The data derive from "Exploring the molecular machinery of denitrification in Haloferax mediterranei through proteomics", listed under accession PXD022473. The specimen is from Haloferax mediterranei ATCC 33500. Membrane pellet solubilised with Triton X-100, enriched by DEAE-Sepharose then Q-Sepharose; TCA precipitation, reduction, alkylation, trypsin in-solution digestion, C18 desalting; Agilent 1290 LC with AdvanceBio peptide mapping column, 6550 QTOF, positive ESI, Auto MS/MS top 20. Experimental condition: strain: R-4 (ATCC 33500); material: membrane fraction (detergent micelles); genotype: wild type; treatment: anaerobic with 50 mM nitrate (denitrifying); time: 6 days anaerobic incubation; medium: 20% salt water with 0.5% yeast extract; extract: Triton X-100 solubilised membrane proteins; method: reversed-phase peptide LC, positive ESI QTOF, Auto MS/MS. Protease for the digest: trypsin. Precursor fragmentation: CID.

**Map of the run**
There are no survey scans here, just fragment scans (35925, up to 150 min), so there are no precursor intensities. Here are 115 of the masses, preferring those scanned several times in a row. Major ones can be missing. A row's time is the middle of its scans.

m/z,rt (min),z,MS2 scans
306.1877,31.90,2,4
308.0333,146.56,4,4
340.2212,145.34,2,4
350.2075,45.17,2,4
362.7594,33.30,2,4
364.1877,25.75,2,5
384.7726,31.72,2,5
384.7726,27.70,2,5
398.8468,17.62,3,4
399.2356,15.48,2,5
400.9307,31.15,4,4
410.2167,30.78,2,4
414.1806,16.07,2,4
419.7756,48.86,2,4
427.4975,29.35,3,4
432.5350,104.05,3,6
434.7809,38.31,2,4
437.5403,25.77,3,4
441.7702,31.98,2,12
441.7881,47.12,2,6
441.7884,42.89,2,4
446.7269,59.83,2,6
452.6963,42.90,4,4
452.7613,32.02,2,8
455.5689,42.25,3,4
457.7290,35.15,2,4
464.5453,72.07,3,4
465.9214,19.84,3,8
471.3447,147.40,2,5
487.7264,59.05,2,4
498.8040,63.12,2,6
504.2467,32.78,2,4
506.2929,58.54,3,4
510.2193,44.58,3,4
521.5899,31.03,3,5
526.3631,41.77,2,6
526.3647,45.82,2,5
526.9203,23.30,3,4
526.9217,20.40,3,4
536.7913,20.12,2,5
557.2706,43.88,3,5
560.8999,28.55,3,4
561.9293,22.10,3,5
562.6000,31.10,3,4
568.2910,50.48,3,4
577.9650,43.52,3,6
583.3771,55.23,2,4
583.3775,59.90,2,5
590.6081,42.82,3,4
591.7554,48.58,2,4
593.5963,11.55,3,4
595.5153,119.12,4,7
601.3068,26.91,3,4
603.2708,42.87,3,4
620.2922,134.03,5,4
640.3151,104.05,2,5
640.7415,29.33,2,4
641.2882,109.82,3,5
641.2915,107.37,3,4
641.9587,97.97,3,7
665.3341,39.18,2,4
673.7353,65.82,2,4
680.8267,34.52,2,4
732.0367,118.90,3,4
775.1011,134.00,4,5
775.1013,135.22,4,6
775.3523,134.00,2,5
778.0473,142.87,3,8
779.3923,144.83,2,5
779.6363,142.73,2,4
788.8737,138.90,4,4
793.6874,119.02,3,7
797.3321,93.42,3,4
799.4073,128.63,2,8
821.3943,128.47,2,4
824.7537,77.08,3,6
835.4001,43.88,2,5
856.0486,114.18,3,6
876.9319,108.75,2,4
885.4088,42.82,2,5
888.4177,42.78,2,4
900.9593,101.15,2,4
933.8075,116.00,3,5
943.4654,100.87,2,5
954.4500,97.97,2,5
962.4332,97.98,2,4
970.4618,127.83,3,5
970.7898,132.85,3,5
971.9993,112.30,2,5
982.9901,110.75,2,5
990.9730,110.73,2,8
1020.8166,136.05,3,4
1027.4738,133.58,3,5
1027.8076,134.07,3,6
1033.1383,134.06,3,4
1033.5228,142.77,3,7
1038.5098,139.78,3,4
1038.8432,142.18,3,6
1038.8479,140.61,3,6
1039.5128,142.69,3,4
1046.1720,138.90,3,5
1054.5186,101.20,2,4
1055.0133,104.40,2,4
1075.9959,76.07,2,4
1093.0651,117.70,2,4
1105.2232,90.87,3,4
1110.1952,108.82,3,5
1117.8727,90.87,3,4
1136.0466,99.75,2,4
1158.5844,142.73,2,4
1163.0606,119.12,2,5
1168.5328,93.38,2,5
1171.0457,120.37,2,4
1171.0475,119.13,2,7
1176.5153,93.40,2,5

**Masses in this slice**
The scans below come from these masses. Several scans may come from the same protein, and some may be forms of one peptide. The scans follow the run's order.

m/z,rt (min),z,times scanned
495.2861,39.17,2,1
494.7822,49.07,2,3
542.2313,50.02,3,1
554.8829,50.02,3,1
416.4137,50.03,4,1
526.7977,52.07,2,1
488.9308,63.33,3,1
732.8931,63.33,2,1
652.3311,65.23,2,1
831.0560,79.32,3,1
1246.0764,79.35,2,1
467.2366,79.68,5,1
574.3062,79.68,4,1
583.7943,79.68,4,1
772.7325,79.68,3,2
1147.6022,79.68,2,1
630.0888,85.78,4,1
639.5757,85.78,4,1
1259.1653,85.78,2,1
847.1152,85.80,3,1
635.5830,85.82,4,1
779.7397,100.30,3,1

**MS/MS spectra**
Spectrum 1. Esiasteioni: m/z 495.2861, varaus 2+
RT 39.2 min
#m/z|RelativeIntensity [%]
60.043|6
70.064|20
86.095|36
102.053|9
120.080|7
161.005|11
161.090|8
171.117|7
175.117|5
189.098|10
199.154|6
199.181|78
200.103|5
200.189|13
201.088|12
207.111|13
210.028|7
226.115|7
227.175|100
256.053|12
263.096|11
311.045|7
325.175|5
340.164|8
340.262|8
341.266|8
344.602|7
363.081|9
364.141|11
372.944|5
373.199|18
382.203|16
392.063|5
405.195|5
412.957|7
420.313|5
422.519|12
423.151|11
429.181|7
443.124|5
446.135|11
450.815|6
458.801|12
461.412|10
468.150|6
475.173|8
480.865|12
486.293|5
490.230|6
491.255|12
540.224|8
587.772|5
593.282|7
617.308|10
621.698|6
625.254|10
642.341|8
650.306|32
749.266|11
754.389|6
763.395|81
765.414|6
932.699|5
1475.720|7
Peak assignments:
b2+	227.175
y7+	763.395
a2+	199.181
L/I immonium	86.095
y6+	650.306
y7-H2O++	373.199
y7++	382.203
b3+	340.262
y5+	593.282
y1+	175.117
Plausible peptides:
* LLLGSTTER, fairly high, 95%

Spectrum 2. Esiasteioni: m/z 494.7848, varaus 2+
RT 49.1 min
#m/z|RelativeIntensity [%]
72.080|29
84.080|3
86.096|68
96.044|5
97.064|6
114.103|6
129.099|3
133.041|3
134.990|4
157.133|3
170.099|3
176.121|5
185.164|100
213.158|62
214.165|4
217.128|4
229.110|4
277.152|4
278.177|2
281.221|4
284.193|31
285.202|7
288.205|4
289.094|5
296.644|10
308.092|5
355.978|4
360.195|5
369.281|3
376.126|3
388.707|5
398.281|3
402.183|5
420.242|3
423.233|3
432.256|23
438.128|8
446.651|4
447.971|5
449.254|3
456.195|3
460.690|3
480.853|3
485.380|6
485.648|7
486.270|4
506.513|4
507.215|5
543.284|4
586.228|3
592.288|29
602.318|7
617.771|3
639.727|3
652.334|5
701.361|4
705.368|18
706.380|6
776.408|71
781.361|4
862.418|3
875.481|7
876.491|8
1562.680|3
Peak assignments:
a2+	185.164
y7+	776.408
L/I immonium	86.096
b2+	213.158
b3+	284.193
V immonium	72.080
y5+	592.288
y4+	432.256
y6+	705.368
y5++	296.644
y8+ isotope	876.491
y8+	875.481
y7++	388.707
internal ALC(cam)G	402.183
prec-NH3++	486.270
y2+	288.205
b7+	701.361
Plausible peptides:
* IVALC(cam)GSLR, high, 99%

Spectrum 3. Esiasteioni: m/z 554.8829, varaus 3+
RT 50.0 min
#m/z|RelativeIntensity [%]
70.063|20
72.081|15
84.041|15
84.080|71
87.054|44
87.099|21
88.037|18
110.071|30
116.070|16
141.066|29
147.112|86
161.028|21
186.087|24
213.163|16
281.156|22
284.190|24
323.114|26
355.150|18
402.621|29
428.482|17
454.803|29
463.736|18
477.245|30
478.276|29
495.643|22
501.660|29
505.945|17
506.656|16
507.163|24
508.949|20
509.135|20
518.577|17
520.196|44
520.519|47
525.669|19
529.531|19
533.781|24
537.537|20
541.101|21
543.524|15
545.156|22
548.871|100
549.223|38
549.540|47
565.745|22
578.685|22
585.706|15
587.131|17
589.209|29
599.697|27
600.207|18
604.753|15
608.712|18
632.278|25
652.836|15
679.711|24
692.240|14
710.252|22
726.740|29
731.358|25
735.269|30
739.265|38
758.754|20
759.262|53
Peak assignments: no assignments
Plausible peptides: not identified

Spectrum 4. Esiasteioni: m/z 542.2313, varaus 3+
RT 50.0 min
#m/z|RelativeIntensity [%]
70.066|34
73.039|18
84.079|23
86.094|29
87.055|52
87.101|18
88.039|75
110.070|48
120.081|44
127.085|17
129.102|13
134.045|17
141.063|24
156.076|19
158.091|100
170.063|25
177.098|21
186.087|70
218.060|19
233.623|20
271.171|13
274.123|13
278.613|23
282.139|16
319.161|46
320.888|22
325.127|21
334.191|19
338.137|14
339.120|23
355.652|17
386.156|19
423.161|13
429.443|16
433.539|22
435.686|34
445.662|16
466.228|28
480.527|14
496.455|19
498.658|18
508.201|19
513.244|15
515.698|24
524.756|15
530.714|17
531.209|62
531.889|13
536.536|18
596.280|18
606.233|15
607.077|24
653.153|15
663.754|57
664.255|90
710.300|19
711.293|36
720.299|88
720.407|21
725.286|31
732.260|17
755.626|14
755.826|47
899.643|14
Peak assignments:
a2+	158.091
y11++ isotope	664.255
y12++	720.299
D immonium	88.039
b2+	186.087
y11++	663.754
a1+	87.055
H immonium	110.070
y13++	755.826
y3+	319.161
F immonium	120.081
b6+	711.293
L/I immonium	86.094
y4+	466.228
b9++	515.698
y4++	233.623
y6+	710.300
internal C(cam)G	218.060
y6++	355.652
b3-NH3+	282.139
y10++	606.233
a3+	271.171
y1-H2O+	129.102
Plausible peptides:
* NALDHC(cam)GFDEFGDK, high, 99%

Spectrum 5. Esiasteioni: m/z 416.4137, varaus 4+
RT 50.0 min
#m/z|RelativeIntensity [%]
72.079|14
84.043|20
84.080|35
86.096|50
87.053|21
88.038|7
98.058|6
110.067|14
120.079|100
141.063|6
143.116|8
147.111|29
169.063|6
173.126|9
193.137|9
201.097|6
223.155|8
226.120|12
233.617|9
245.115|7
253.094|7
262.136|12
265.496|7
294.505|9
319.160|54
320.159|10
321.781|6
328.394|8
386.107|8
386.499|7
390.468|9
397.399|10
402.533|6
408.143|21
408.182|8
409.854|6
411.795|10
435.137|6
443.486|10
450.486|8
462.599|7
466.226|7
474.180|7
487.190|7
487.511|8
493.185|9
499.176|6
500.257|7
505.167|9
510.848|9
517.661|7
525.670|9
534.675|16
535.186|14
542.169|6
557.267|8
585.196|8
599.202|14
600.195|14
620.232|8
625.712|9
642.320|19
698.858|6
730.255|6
Peak assignments:
F immonium	120.079
y3+	319.160
L/I immonium	86.096
K-NH3 immonium	84.080
y1+	147.111
E-H2O immonium	84.043
b9++	534.675
b10++	599.202
y2+	262.136
y12+++	493.185
y4++	233.617
b9-H2O++	525.670
y2-NH3+	245.115
y4+	466.226
D immonium	88.038
b2-NH3+	169.063
y12-H2O++	730.255
Plausible peptides:
* NALDHC(cam)GFDEFGDK with a potassium ion in place of a proton (+37.956 Da); the site is not settled, very low, 35%

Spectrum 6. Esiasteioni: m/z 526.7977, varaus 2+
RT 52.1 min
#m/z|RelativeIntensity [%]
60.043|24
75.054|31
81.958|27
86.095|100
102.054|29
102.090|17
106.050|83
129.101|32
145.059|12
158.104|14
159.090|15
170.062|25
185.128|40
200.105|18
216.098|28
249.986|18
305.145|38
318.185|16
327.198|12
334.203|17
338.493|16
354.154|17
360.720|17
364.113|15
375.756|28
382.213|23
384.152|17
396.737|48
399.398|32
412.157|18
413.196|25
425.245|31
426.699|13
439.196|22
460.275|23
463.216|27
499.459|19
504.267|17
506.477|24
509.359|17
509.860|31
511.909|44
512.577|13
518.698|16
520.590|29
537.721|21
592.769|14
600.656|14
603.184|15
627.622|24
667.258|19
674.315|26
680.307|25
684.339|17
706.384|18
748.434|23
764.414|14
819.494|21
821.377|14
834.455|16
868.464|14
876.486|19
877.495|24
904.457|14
Peak assignments:
L/I immonium	86.095
y1+	106.050
b2+	185.128
y4+	305.145
E immonium	102.054
y3-H2O+	216.098
S immonium	60.043
b7+	748.434
b9+	876.486
Plausible peptides:
* LALEHALAGAS, fairly high, 90%

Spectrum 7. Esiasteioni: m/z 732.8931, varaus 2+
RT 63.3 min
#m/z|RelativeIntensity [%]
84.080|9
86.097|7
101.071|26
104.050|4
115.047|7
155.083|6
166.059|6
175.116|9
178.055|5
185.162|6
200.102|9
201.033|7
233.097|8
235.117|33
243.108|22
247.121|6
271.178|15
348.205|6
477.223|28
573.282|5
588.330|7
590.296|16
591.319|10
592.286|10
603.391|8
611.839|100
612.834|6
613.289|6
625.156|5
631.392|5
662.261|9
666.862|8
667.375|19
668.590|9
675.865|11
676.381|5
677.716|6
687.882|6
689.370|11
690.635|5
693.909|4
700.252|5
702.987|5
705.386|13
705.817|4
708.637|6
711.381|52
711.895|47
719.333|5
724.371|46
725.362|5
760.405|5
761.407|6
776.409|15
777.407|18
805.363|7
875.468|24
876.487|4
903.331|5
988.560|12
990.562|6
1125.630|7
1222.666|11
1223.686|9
Against scan 2, the neutral mass is about 476.22 Da heavier. Recurring here: that scan's y5+, y7+ and y8+. Shifted by that mass: that scan's b2+ to 689.370 (b6+ here), b3+ to 760.405 (b7+ here).
Peak assignments:
y11++	611.839
prec-NH3++	724.371
internal PH	235.117
b4+	477.223
Q immonium	101.071
y8+	875.468
b2+	243.108
b5+	590.296
y7+	776.409
y2-NH3+	271.178
y9+	988.560
b6+	689.370
y12++	675.865
y11+	1222.666
y5+	592.286
y1+	175.116
y12-H2O++	666.862
L/I immonium	86.097
y10+	1125.630
b7+	760.405
internal PHIVAL	631.392
b5-NH3+	573.282
Plausible peptides:
* (carb)-AQPHIVALC(cam)GSLR, medium, 80%

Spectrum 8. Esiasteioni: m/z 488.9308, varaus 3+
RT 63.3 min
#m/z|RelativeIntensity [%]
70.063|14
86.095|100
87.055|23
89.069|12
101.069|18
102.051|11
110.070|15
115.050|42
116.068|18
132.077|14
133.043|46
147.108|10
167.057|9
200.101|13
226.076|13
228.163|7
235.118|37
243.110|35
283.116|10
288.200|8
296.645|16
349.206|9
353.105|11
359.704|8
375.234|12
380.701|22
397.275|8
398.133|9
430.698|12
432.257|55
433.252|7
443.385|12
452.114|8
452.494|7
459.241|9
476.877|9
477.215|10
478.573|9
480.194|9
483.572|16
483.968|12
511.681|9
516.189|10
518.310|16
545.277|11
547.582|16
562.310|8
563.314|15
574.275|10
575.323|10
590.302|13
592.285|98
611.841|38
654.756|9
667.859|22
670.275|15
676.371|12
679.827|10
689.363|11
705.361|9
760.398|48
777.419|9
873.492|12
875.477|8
Compared with scan 2, this peptide measures about 476.22 Da heavier. Shared peaks include that scan's y2+, y4+, y5+, y5++, y6+ and y8+. Shifted by that mass: scan 2's b2+ to 689.363 (b6+ here), b3+ to 760.398 (b7+ here).
Peak assignments:
L/I immonium	86.095
y5+	592.285
y4+	432.257
b7+	760.398
C(cam) immonium	133.043
b1+	115.050
y11++	611.841
internal PH	235.118
b2+	243.110
a1+	87.055
y5++	296.645
internal PHIVA	518.310
y10++	563.314
H immonium	110.070
P immonium	70.063
b5+	590.302
b8+	873.492
y3+	375.234
b6+	689.363
b4+	477.215
y5-H2O+	574.275
y6+	705.361
y8+	875.477
y2+	288.200
a5+	562.310
Plausible peptides:
* (carb)-AQPHIVALC(cam)GSLR, medium, 75%

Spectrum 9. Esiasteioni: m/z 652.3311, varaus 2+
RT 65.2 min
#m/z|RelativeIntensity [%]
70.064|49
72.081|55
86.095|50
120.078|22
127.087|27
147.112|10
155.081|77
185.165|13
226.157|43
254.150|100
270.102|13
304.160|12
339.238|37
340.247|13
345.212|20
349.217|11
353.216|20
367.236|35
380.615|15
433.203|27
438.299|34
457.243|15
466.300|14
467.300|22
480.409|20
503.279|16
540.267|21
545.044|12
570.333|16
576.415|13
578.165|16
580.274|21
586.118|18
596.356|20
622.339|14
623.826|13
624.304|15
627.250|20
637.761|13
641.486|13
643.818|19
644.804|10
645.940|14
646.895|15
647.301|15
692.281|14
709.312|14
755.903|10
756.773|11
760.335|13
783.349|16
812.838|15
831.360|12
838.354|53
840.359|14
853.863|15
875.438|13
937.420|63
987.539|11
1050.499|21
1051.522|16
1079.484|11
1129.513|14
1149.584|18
Peak assignments:
b3+	254.150
b2+	155.081
y7+	937.420
V immonium	72.081
y6+	838.354
L/I immonium	86.095
P immonium	70.064
a3+	226.157
a4+	339.238
b4+	367.236
y3+	433.203
a2+	127.087
F immonium	120.078
y8+	1050.499
y4+	580.274
prec-NH3++	643.818
y9+	1149.584
b5+	466.300
y5+	709.312
y5-NH3+	692.281
y10++	623.826
y2+	304.160
b4-H2O+	349.217
Plausible peptides:
* GPVLVEEFEER, high, 99%

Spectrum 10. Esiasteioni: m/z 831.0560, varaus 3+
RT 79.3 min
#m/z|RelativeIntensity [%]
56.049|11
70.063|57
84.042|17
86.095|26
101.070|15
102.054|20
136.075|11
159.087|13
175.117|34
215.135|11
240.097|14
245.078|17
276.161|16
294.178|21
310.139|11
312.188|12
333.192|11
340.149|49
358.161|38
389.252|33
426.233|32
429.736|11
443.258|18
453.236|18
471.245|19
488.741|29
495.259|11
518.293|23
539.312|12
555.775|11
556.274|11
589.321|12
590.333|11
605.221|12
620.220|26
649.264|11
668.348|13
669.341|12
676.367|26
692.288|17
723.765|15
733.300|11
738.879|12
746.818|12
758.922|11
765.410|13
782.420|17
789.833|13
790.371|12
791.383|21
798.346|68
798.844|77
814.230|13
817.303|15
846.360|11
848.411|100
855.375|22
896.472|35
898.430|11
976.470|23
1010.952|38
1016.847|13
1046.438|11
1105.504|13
Peak assignments:
y8+	848.411
y14++ isotope	798.844
y14++	798.346
P immonium	70.063
b3-H2O+	340.149
b3+	358.161
y18++	1010.952
b8+	896.472
y1+	175.117
y3+	389.252
internal PTLN	426.233
y9++	488.741
y6+	676.367
L/I immonium	86.095
internal PDYDE	620.220
y9+	976.470
y4+	518.293
y15++	855.375
y7+	791.383
a1+	102.054
b4+	471.245
b4-H2O+	453.236
internal DE	245.078
b7+	782.420
Q immonium	101.070
y14-NH3++	789.833
y10+	1105.504
y5+	589.321
b6+	669.341
Y immonium	136.075
a2+	215.135
y15-H2O++	846.360
Plausible peptides:
* ELDLPTLNPDYDEQGDSAELTR, high, 99%

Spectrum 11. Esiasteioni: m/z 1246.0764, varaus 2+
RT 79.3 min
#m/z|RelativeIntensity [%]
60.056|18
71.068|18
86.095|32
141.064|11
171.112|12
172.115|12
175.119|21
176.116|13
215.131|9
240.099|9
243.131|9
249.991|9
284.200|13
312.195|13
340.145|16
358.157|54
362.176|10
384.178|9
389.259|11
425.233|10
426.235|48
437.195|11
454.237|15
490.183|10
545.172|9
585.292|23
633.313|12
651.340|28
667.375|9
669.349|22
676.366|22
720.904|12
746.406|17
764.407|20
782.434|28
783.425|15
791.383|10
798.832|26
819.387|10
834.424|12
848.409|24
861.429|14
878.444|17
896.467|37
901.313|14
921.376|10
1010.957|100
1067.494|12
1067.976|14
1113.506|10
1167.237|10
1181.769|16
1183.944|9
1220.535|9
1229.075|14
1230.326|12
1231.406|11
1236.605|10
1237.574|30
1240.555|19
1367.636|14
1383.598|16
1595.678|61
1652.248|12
Same neutral mass as scan 10, at another charge and at about the same time. Recurring here: scan 10's b6+, b7+, b8+, y1+, y6+, y7+, y8+ and y18++.
Peak assignments:
y18++	1010.957
y14+	1595.678
b3+	358.157
internal PTLN	426.235
b8+	896.467
L/I immonium	86.095
prec-NH3++	1237.574
b7+	782.434
b6-H2O+	651.340
y8+	848.409
y6+	676.366
b6+	669.349
y1+	175.119
b7-H2O+	764.407
y12+	1383.598
b3-H2O+	340.145
y19++	1067.494
y7+	791.383
b2+	243.131
y11+	1220.535
Plausible peptides:
* ELDLPTLNPDYDEQGDSAELTR, high, 99%

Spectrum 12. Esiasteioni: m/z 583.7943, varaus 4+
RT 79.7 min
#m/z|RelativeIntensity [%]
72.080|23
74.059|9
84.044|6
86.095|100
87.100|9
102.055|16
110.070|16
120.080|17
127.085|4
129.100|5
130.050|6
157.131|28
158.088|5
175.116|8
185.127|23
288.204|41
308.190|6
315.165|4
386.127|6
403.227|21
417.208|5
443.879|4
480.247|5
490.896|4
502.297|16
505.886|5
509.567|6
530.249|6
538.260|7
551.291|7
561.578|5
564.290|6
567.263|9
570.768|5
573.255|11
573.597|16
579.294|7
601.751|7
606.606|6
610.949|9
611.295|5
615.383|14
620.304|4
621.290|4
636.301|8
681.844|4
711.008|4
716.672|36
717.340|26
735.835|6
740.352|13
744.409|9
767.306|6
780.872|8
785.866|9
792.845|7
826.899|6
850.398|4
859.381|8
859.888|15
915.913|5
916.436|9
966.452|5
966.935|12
Peak assignments:
L/I immonium	86.095
y2+	288.204
y21+++	716.672
a2+	157.131
b2+	185.127
V immonium	72.080
y3+	403.227
y4+	502.297
E immonium	102.055
H immonium	110.070
b18++ isotope	859.888
y5+	615.383
y22+++	740.352
T immonium	74.059
L/I immonium isotope	87.100
y6+	744.409
b17-H2O++	785.866
y1+	175.116
b18++	859.381
y16++	792.845
prec-H2O++++	579.294
y5++	308.190
E-H2O immonium	84.044
y1-NH3+	158.088
b19++	915.913
b18-H2O++	850.398
Plausible peptides:
* LALEHALAGASEAGGTTELVDLR with a calcium ion in place of two protons (+37.947 Da); the site is not settled, low, 40%

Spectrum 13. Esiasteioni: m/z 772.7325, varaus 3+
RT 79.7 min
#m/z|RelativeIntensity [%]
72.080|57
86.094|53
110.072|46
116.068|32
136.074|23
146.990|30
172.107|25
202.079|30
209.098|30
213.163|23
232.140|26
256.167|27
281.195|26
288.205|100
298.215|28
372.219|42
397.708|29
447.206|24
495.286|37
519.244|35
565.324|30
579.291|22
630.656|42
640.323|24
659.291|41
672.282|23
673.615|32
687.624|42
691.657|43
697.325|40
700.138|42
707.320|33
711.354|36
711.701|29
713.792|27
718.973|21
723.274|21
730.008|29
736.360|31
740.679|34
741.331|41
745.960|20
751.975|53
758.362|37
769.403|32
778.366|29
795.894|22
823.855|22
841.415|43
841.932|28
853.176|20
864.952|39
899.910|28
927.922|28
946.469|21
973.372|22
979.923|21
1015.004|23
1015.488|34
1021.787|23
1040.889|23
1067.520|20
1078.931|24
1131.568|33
Peak assignments: no assignments
Plausible peptides: no confident match

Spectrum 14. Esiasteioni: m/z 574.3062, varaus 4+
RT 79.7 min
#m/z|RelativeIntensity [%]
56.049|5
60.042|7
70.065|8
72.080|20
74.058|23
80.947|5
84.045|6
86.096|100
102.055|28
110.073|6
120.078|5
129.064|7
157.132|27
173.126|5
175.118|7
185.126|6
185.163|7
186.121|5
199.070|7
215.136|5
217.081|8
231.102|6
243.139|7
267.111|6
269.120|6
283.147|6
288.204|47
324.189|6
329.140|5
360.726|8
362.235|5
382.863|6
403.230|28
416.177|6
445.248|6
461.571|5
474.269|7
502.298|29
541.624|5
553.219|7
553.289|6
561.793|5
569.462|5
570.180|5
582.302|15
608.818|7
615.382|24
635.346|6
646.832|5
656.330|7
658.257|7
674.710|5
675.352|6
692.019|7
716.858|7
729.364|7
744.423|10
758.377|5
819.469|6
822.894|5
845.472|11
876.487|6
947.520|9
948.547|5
Peak assignments:
L/I immonium	86.096
y2+	288.204
y4+	502.298
y3+	403.230
E immonium	102.055
a2+	157.132
y5+	615.382
T immonium	74.058
V immonium	72.080
b12++	582.302
y7+	845.472
y6+	744.423
b10+	947.520
internal SE	217.081
y15-H2O++	729.364
internal SE-H2O	199.070
internal AG	129.064
y1+	175.118
b10++	474.269
y4-NH3++	243.139
b13-H2O++	608.818
b8+	819.469
b9+	876.487
b6+	635.346
b2+	185.126
H immonium	110.073
E-H2O immonium	84.045
Plausible peptides:
* LALEHALAGASEAGGTTELVDLR, high, 99%

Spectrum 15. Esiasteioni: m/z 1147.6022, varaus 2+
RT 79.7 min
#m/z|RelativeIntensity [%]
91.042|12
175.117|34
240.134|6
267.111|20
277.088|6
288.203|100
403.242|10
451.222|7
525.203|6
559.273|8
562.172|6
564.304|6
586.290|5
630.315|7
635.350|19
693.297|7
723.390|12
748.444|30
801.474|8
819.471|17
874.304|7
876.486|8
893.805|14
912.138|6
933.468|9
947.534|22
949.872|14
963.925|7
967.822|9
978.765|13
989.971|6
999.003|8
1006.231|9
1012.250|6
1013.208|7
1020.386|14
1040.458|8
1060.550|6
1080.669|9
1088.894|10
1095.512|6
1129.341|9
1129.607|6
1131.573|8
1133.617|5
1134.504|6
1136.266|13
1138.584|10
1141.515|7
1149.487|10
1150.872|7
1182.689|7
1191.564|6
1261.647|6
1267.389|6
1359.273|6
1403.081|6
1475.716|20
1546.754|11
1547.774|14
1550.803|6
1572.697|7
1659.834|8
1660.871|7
Same neutral mass as scan 14, in a different charge state and at about the same time. Shared peaks include that scan's b6+, b8+, b9+, b10+, y1+ and y2+.
Peak assignments:
y2+	288.203
y1+	175.117
b7+	748.444
b10+	947.534
y15+	1475.716
b6+	635.350
b8+	819.471
y16+	1546.754
prec-H2O++	1138.584
y17+	1659.834
y20++	999.003
b8-H2O+	801.474
b9+	876.486
y11+	1131.573
b5+	564.304
b17+	1550.803
y10+	1060.550
y20-H2O++	989.971
Plausible peptides:
* LALEHALAGASEAGGTTELVDLR, high, 99%

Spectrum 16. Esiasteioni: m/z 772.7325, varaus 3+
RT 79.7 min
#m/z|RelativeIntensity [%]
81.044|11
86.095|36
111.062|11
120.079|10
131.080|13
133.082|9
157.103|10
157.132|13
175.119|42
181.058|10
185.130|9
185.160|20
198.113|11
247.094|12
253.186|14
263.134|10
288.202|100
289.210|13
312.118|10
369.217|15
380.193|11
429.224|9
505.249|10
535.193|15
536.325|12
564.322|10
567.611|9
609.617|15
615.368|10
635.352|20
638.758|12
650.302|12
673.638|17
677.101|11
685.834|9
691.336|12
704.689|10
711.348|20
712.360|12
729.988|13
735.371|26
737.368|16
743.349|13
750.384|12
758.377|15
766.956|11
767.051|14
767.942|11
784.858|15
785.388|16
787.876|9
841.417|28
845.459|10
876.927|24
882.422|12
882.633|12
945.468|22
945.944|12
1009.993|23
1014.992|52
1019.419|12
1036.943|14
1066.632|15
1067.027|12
Peak assignments:
y2+	288.202
b21++	1014.992
y1+	175.119
L/I immonium	86.095
y17++	841.417
y18++	876.927
y20++	1009.993
y19++	945.468
b6+	635.352
prec-NH3+++	767.051
a2+	157.132
internal LEH	380.193
y7+	845.459
b5+	564.322
b15++	685.834
b2+	185.130
Plausible peptides:
* LALEHALAGASEAGGTTELVDLR plus a sodium ion in place of a proton (+21.982 Da), site not determined, low, 40%

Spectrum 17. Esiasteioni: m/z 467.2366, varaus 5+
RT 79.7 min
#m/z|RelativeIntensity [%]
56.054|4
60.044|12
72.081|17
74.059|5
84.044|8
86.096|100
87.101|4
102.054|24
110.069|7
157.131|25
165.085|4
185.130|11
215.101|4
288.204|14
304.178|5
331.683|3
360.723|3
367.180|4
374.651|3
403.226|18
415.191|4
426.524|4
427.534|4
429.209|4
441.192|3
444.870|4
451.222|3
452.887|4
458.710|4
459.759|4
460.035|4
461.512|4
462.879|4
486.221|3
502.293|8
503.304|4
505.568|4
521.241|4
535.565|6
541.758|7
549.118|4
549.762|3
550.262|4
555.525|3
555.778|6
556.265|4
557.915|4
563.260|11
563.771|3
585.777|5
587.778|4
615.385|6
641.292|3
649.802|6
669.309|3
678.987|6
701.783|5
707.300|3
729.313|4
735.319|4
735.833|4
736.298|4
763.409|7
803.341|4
Peak assignments:
L/I immonium	86.096
a2+	157.131
E immonium	102.054
y3+	403.226
V immonium	72.081
y2+	288.204
S immonium	60.044
b2+	185.130
y4+	502.293
E-H2O immonium	84.044
H immonium	110.069
y5+	615.385
y20+++	678.987
y12++	649.802
y9++	521.241
L/I immonium isotope	87.101
y10++ isotope	550.262
y12-NH3++	641.292
y10++	549.762
Plausible peptides:
* LALEHALAGASEAGGTTELVDLR with a calcium ion in place of two protons (+37.947 Da); the site is not settled, low, 40%

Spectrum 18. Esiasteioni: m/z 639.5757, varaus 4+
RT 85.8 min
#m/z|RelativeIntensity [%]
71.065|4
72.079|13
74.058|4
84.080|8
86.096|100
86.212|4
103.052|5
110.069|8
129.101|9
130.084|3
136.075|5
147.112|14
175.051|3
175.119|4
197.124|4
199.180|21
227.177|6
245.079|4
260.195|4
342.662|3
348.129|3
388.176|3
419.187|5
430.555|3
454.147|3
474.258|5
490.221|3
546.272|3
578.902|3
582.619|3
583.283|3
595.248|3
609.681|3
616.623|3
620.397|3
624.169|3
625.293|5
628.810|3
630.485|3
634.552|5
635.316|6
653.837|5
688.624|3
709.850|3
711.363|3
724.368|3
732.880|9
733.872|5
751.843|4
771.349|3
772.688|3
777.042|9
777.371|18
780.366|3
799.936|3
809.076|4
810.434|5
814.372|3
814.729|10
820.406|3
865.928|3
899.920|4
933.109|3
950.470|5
Peak assignments:
L/I immonium	86.096
a2+	199.180
y22+++ isotope	777.371
y1+	147.112
V immonium	72.079
y23+++	814.729
y1-H2O+	129.101
y22+++	777.042
y14++	732.880
K-NH3 immonium	84.080
H immonium	110.069
b2+	227.177
prec-NH3++++	635.316
y8+	810.434
Y immonium	136.075
y12++	653.837
y9++	474.258
y2+	260.195
y1-NH3+	130.084
y14-NH3++	724.368
Plausible peptides:
* IIDEADAVILGTPVYHGSYSGVLK, carrying a calcium ion in place of two protons (+37.947 Da) at an undetermined site, low, 40%

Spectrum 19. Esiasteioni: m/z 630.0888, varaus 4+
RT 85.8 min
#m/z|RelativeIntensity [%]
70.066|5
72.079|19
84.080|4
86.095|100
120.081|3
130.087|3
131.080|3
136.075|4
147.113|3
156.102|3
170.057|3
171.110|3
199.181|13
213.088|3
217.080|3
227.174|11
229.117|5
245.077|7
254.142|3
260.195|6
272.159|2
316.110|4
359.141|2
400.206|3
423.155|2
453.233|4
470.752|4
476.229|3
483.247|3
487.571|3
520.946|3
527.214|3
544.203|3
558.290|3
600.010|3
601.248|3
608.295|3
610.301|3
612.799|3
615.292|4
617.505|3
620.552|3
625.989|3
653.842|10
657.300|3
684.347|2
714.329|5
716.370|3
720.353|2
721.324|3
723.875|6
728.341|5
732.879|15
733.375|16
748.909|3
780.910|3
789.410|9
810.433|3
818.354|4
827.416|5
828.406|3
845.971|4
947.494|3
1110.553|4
Peak assignments:
L/I immonium	86.095
V immonium	72.079
y14++ isotope	733.375
y14++	732.879
a2+	199.181
b2+	227.174
y12++	653.842
y15++	789.410
internal DE	245.077
y14-H2O++	723.875
y2+	260.195
P immonium	70.066
b8+	827.416
b7+	728.341
internal ID	229.117
Y immonium	136.075
K-NH3 immonium	84.080
b4-H2O+	453.233
y16++	845.971
internal DEA	316.110
y10+	1110.553
y8+	810.433
internal AV	171.110
y9+	947.494
y1+	147.113
internal DE-CO	217.080
y15-NH3++	780.910
y1-NH3+	130.087
b6+	657.300
internal LGT	272.159
Plausible peptides:
* IIDEADAVILGTPVYHGSYSGVLK, high, 99%

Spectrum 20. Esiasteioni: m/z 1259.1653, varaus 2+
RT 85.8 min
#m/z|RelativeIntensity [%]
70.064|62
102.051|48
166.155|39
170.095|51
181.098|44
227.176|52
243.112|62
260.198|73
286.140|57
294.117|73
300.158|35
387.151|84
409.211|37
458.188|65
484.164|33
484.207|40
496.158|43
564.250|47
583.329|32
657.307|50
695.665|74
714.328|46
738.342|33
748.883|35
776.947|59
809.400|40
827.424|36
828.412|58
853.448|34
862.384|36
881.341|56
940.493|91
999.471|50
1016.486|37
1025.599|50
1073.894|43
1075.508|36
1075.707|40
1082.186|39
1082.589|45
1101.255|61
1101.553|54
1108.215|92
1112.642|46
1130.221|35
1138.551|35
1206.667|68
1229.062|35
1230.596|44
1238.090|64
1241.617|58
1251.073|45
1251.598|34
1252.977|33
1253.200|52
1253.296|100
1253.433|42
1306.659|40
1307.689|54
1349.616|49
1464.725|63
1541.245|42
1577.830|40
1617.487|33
The same neutral mass as scan 19, in a different charge state and at about the same time. Recurring here: scan 19's b2+, b6+, b8+ and y2+.
Peak assignments:
b9+	940.493
y2+	260.198
y14+	1464.725
P immonium	70.064
b2+	227.176
b6+	657.307
b8-H2O+	809.400
y12+	1306.659
y15+	1577.830
b8+	827.424
Plausible peptides:
* IIDEADAVILGTPVYHGSYSGVLK, fairly high, 90%

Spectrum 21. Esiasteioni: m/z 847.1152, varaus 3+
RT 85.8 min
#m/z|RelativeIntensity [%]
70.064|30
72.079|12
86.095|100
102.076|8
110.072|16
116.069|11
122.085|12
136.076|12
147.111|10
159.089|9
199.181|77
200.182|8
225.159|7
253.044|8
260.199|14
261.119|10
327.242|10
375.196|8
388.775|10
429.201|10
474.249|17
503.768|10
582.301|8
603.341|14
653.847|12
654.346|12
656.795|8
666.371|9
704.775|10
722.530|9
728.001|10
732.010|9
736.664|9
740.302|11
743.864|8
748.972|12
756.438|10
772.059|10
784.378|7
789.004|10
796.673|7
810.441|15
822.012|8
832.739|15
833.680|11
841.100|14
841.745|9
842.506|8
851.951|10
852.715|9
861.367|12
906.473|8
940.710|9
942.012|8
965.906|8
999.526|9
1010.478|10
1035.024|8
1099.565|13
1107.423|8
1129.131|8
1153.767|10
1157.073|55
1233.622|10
Peak assignments: no assignments
Plausible peptides: unassigned

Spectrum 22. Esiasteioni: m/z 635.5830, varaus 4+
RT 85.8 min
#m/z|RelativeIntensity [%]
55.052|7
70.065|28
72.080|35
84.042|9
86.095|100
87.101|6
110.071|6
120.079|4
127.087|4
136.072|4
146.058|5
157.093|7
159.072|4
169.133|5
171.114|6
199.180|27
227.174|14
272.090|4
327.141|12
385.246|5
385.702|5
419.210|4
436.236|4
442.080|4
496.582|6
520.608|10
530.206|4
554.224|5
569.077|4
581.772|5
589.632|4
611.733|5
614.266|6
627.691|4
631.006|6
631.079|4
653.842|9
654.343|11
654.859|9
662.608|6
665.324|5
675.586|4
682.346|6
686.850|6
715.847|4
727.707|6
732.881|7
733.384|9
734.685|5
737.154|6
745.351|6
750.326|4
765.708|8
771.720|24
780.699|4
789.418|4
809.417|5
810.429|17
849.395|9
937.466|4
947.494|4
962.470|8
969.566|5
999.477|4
Peak assignments:
L/I immonium	86.095
V immonium	72.080
P immonium	70.065
a2+	199.180
y22+++	771.720
y8+	810.429
b2+	227.174
y12++ isotope	654.343
y12++	653.842
b8+	849.395
y21+++	733.384
b9+	962.470
y14++	732.881
H immonium	110.071
internal AV	171.114
y23+++	809.417
internal ILGT	385.246
prec-H2O++++	631.079
y9+	947.494
b18++	937.466
y12+++	436.236
b7+	750.326
y15++	789.418
Plausible peptides:
* IIDEADAVILGTPVYHGSYSGVLK with a sodium ion in place of a proton (+21.982 Da) (unlocalised), low, 40%

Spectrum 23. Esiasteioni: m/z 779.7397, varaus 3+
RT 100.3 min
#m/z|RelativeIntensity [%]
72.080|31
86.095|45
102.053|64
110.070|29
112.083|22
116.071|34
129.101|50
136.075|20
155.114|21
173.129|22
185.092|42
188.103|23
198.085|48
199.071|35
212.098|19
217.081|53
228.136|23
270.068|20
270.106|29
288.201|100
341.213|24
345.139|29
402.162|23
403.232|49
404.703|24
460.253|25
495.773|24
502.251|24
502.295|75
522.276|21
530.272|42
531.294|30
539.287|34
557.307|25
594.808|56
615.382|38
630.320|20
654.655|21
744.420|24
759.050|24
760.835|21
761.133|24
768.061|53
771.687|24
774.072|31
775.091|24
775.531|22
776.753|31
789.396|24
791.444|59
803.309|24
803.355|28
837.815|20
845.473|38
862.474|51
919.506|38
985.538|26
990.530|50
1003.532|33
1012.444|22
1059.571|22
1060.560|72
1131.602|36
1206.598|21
Relative to scan 14, this peptide measures about 43.00 Da heavier. Shared peaks include that scan's y2+, y3+, y4+, y5+, y6+ and y7+. Moved by the same mass, divided by the ion's charge: scan 14's b8+ to 862.474, b9+ to 919.506, b10+ to 990.530, b10++ to 495.773.
Peak assignments:
y2+	288.201
y4+	502.295
y10+	1060.560
E immonium	102.053
b7+	791.444
b12-H2O++	594.808
internal SE	217.081
b8+	862.474
a1+	129.101
b10+	990.530
y3+	403.232
L/I immonium	86.095
y5+	615.382
b9+	919.506
y7+	845.473
y11+	1131.602
internal SE-H2O	199.071
b11++	539.287
y9+	1003.532
prec-NH3+++	774.072
V immonium	72.080
internal GASE	345.139
H immonium	110.070
y9-H2O+	985.538
b9++	460.253
y11-H2O++	557.307
b10++	495.773
y6+	744.420
b3+	341.213
b2+	228.136
b11-H2O+	1059.571
y10-NH3++	522.276
b12+	1206.598
b13-H2O++	630.320
Plausible peptides:
* (carb)-LALEHALAGASEAGGTTELVDLR, medium, 65%

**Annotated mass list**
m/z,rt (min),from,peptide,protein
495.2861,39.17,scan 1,LLLGSTTER,uspA
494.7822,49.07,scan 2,IVALC(cam)GSLR,ssuE1
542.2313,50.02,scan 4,NALDHC(cam)GFDEFGDK,ssuE1
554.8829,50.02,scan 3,not assigned,-
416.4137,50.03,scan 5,"NALDHC(cam)GFDEFGDK, carrying a potassium ion in place of a proton (+37.956 Da) at an undetermined site (only a guess)","ssuE1, if the peptide is right"
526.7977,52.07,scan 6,LALEHALAGAS,ssuE1
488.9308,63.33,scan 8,(carb)-AQPHIVALC(cam)GSLR (uncertain),"ssuE1, if the peptide is right"
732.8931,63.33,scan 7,(carb)-AQPHIVALC(cam)GSLR (uncertain),"ssuE1, if the peptide is right"
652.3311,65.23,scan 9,GPVLVEEFEER,uspA
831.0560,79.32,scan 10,ELDLPTLNPDYDEQGDSAELTR,ssuE1
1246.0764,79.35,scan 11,ELDLPTLNPDYDEQGDSAELTR,ssuE1
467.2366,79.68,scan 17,LALEHALAGASEAGGTTELVDLR with a calcium ion in place of two protons (+37.947 Da); the site is not settled (only a guess),"ssuE1, if the peptide is right"
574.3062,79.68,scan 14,LALEHALAGASEAGGTTELVDLR,ssuE1
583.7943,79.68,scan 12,LALEHALAGASEAGGTTELVDLR with a calcium ion in place of two protons (+37.947 Da) (unlocalised) (only a guess),"ssuE1, if the peptide is right"
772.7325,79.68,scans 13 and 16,LALEHALAGASEAGGTTELVDLR with a sodium ion in place of a proton (+21.982 Da); the site is not settled (only a guess),"ssuE1, if the peptide is right"
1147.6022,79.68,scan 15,LALEHALAGASEAGGTTELVDLR,ssuE1
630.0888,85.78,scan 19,IIDEADAVILGTPVYHGSYSGVLK,ssuE1
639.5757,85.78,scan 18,IIDEADAVILGTPVYHGSYSGVLK + a calcium ion in place of two protons (+37.947 Da) (site open) (only a guess),"ssuE1, if the peptide is right"
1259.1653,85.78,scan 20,IIDEADAVILGTPVYHGSYSGVLK,ssuE1
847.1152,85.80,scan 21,not assigned,-
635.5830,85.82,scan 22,IIDEADAVILGTPVYHGSYSGVLK + a sodium ion in place of a proton (+21.982 Da) (site open) (only a guess),"ssuE1, if the peptide is right"
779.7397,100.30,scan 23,(carb)-LALEHALAGASEAGGTTELVDLR (uncertain),"ssuE1, if the peptide is right"

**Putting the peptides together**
- Scans 1 and 9: 2 peptides of Universal stress protein (uspA, I3R6M7). These scans cover residues 117-125 and 197-207 of its 293 residues.
- Scans 2, 4, 6, 10, 11, 14, 15, 19 and 20: 6 peptides of FMN reductase (ssuE1, I3R8J6). These scans cover residues 6-14 and 21-103 of its 192 residues. Scans 5, 7, 8, 12, 16, 17, 18, 22 and 23 may belong here too.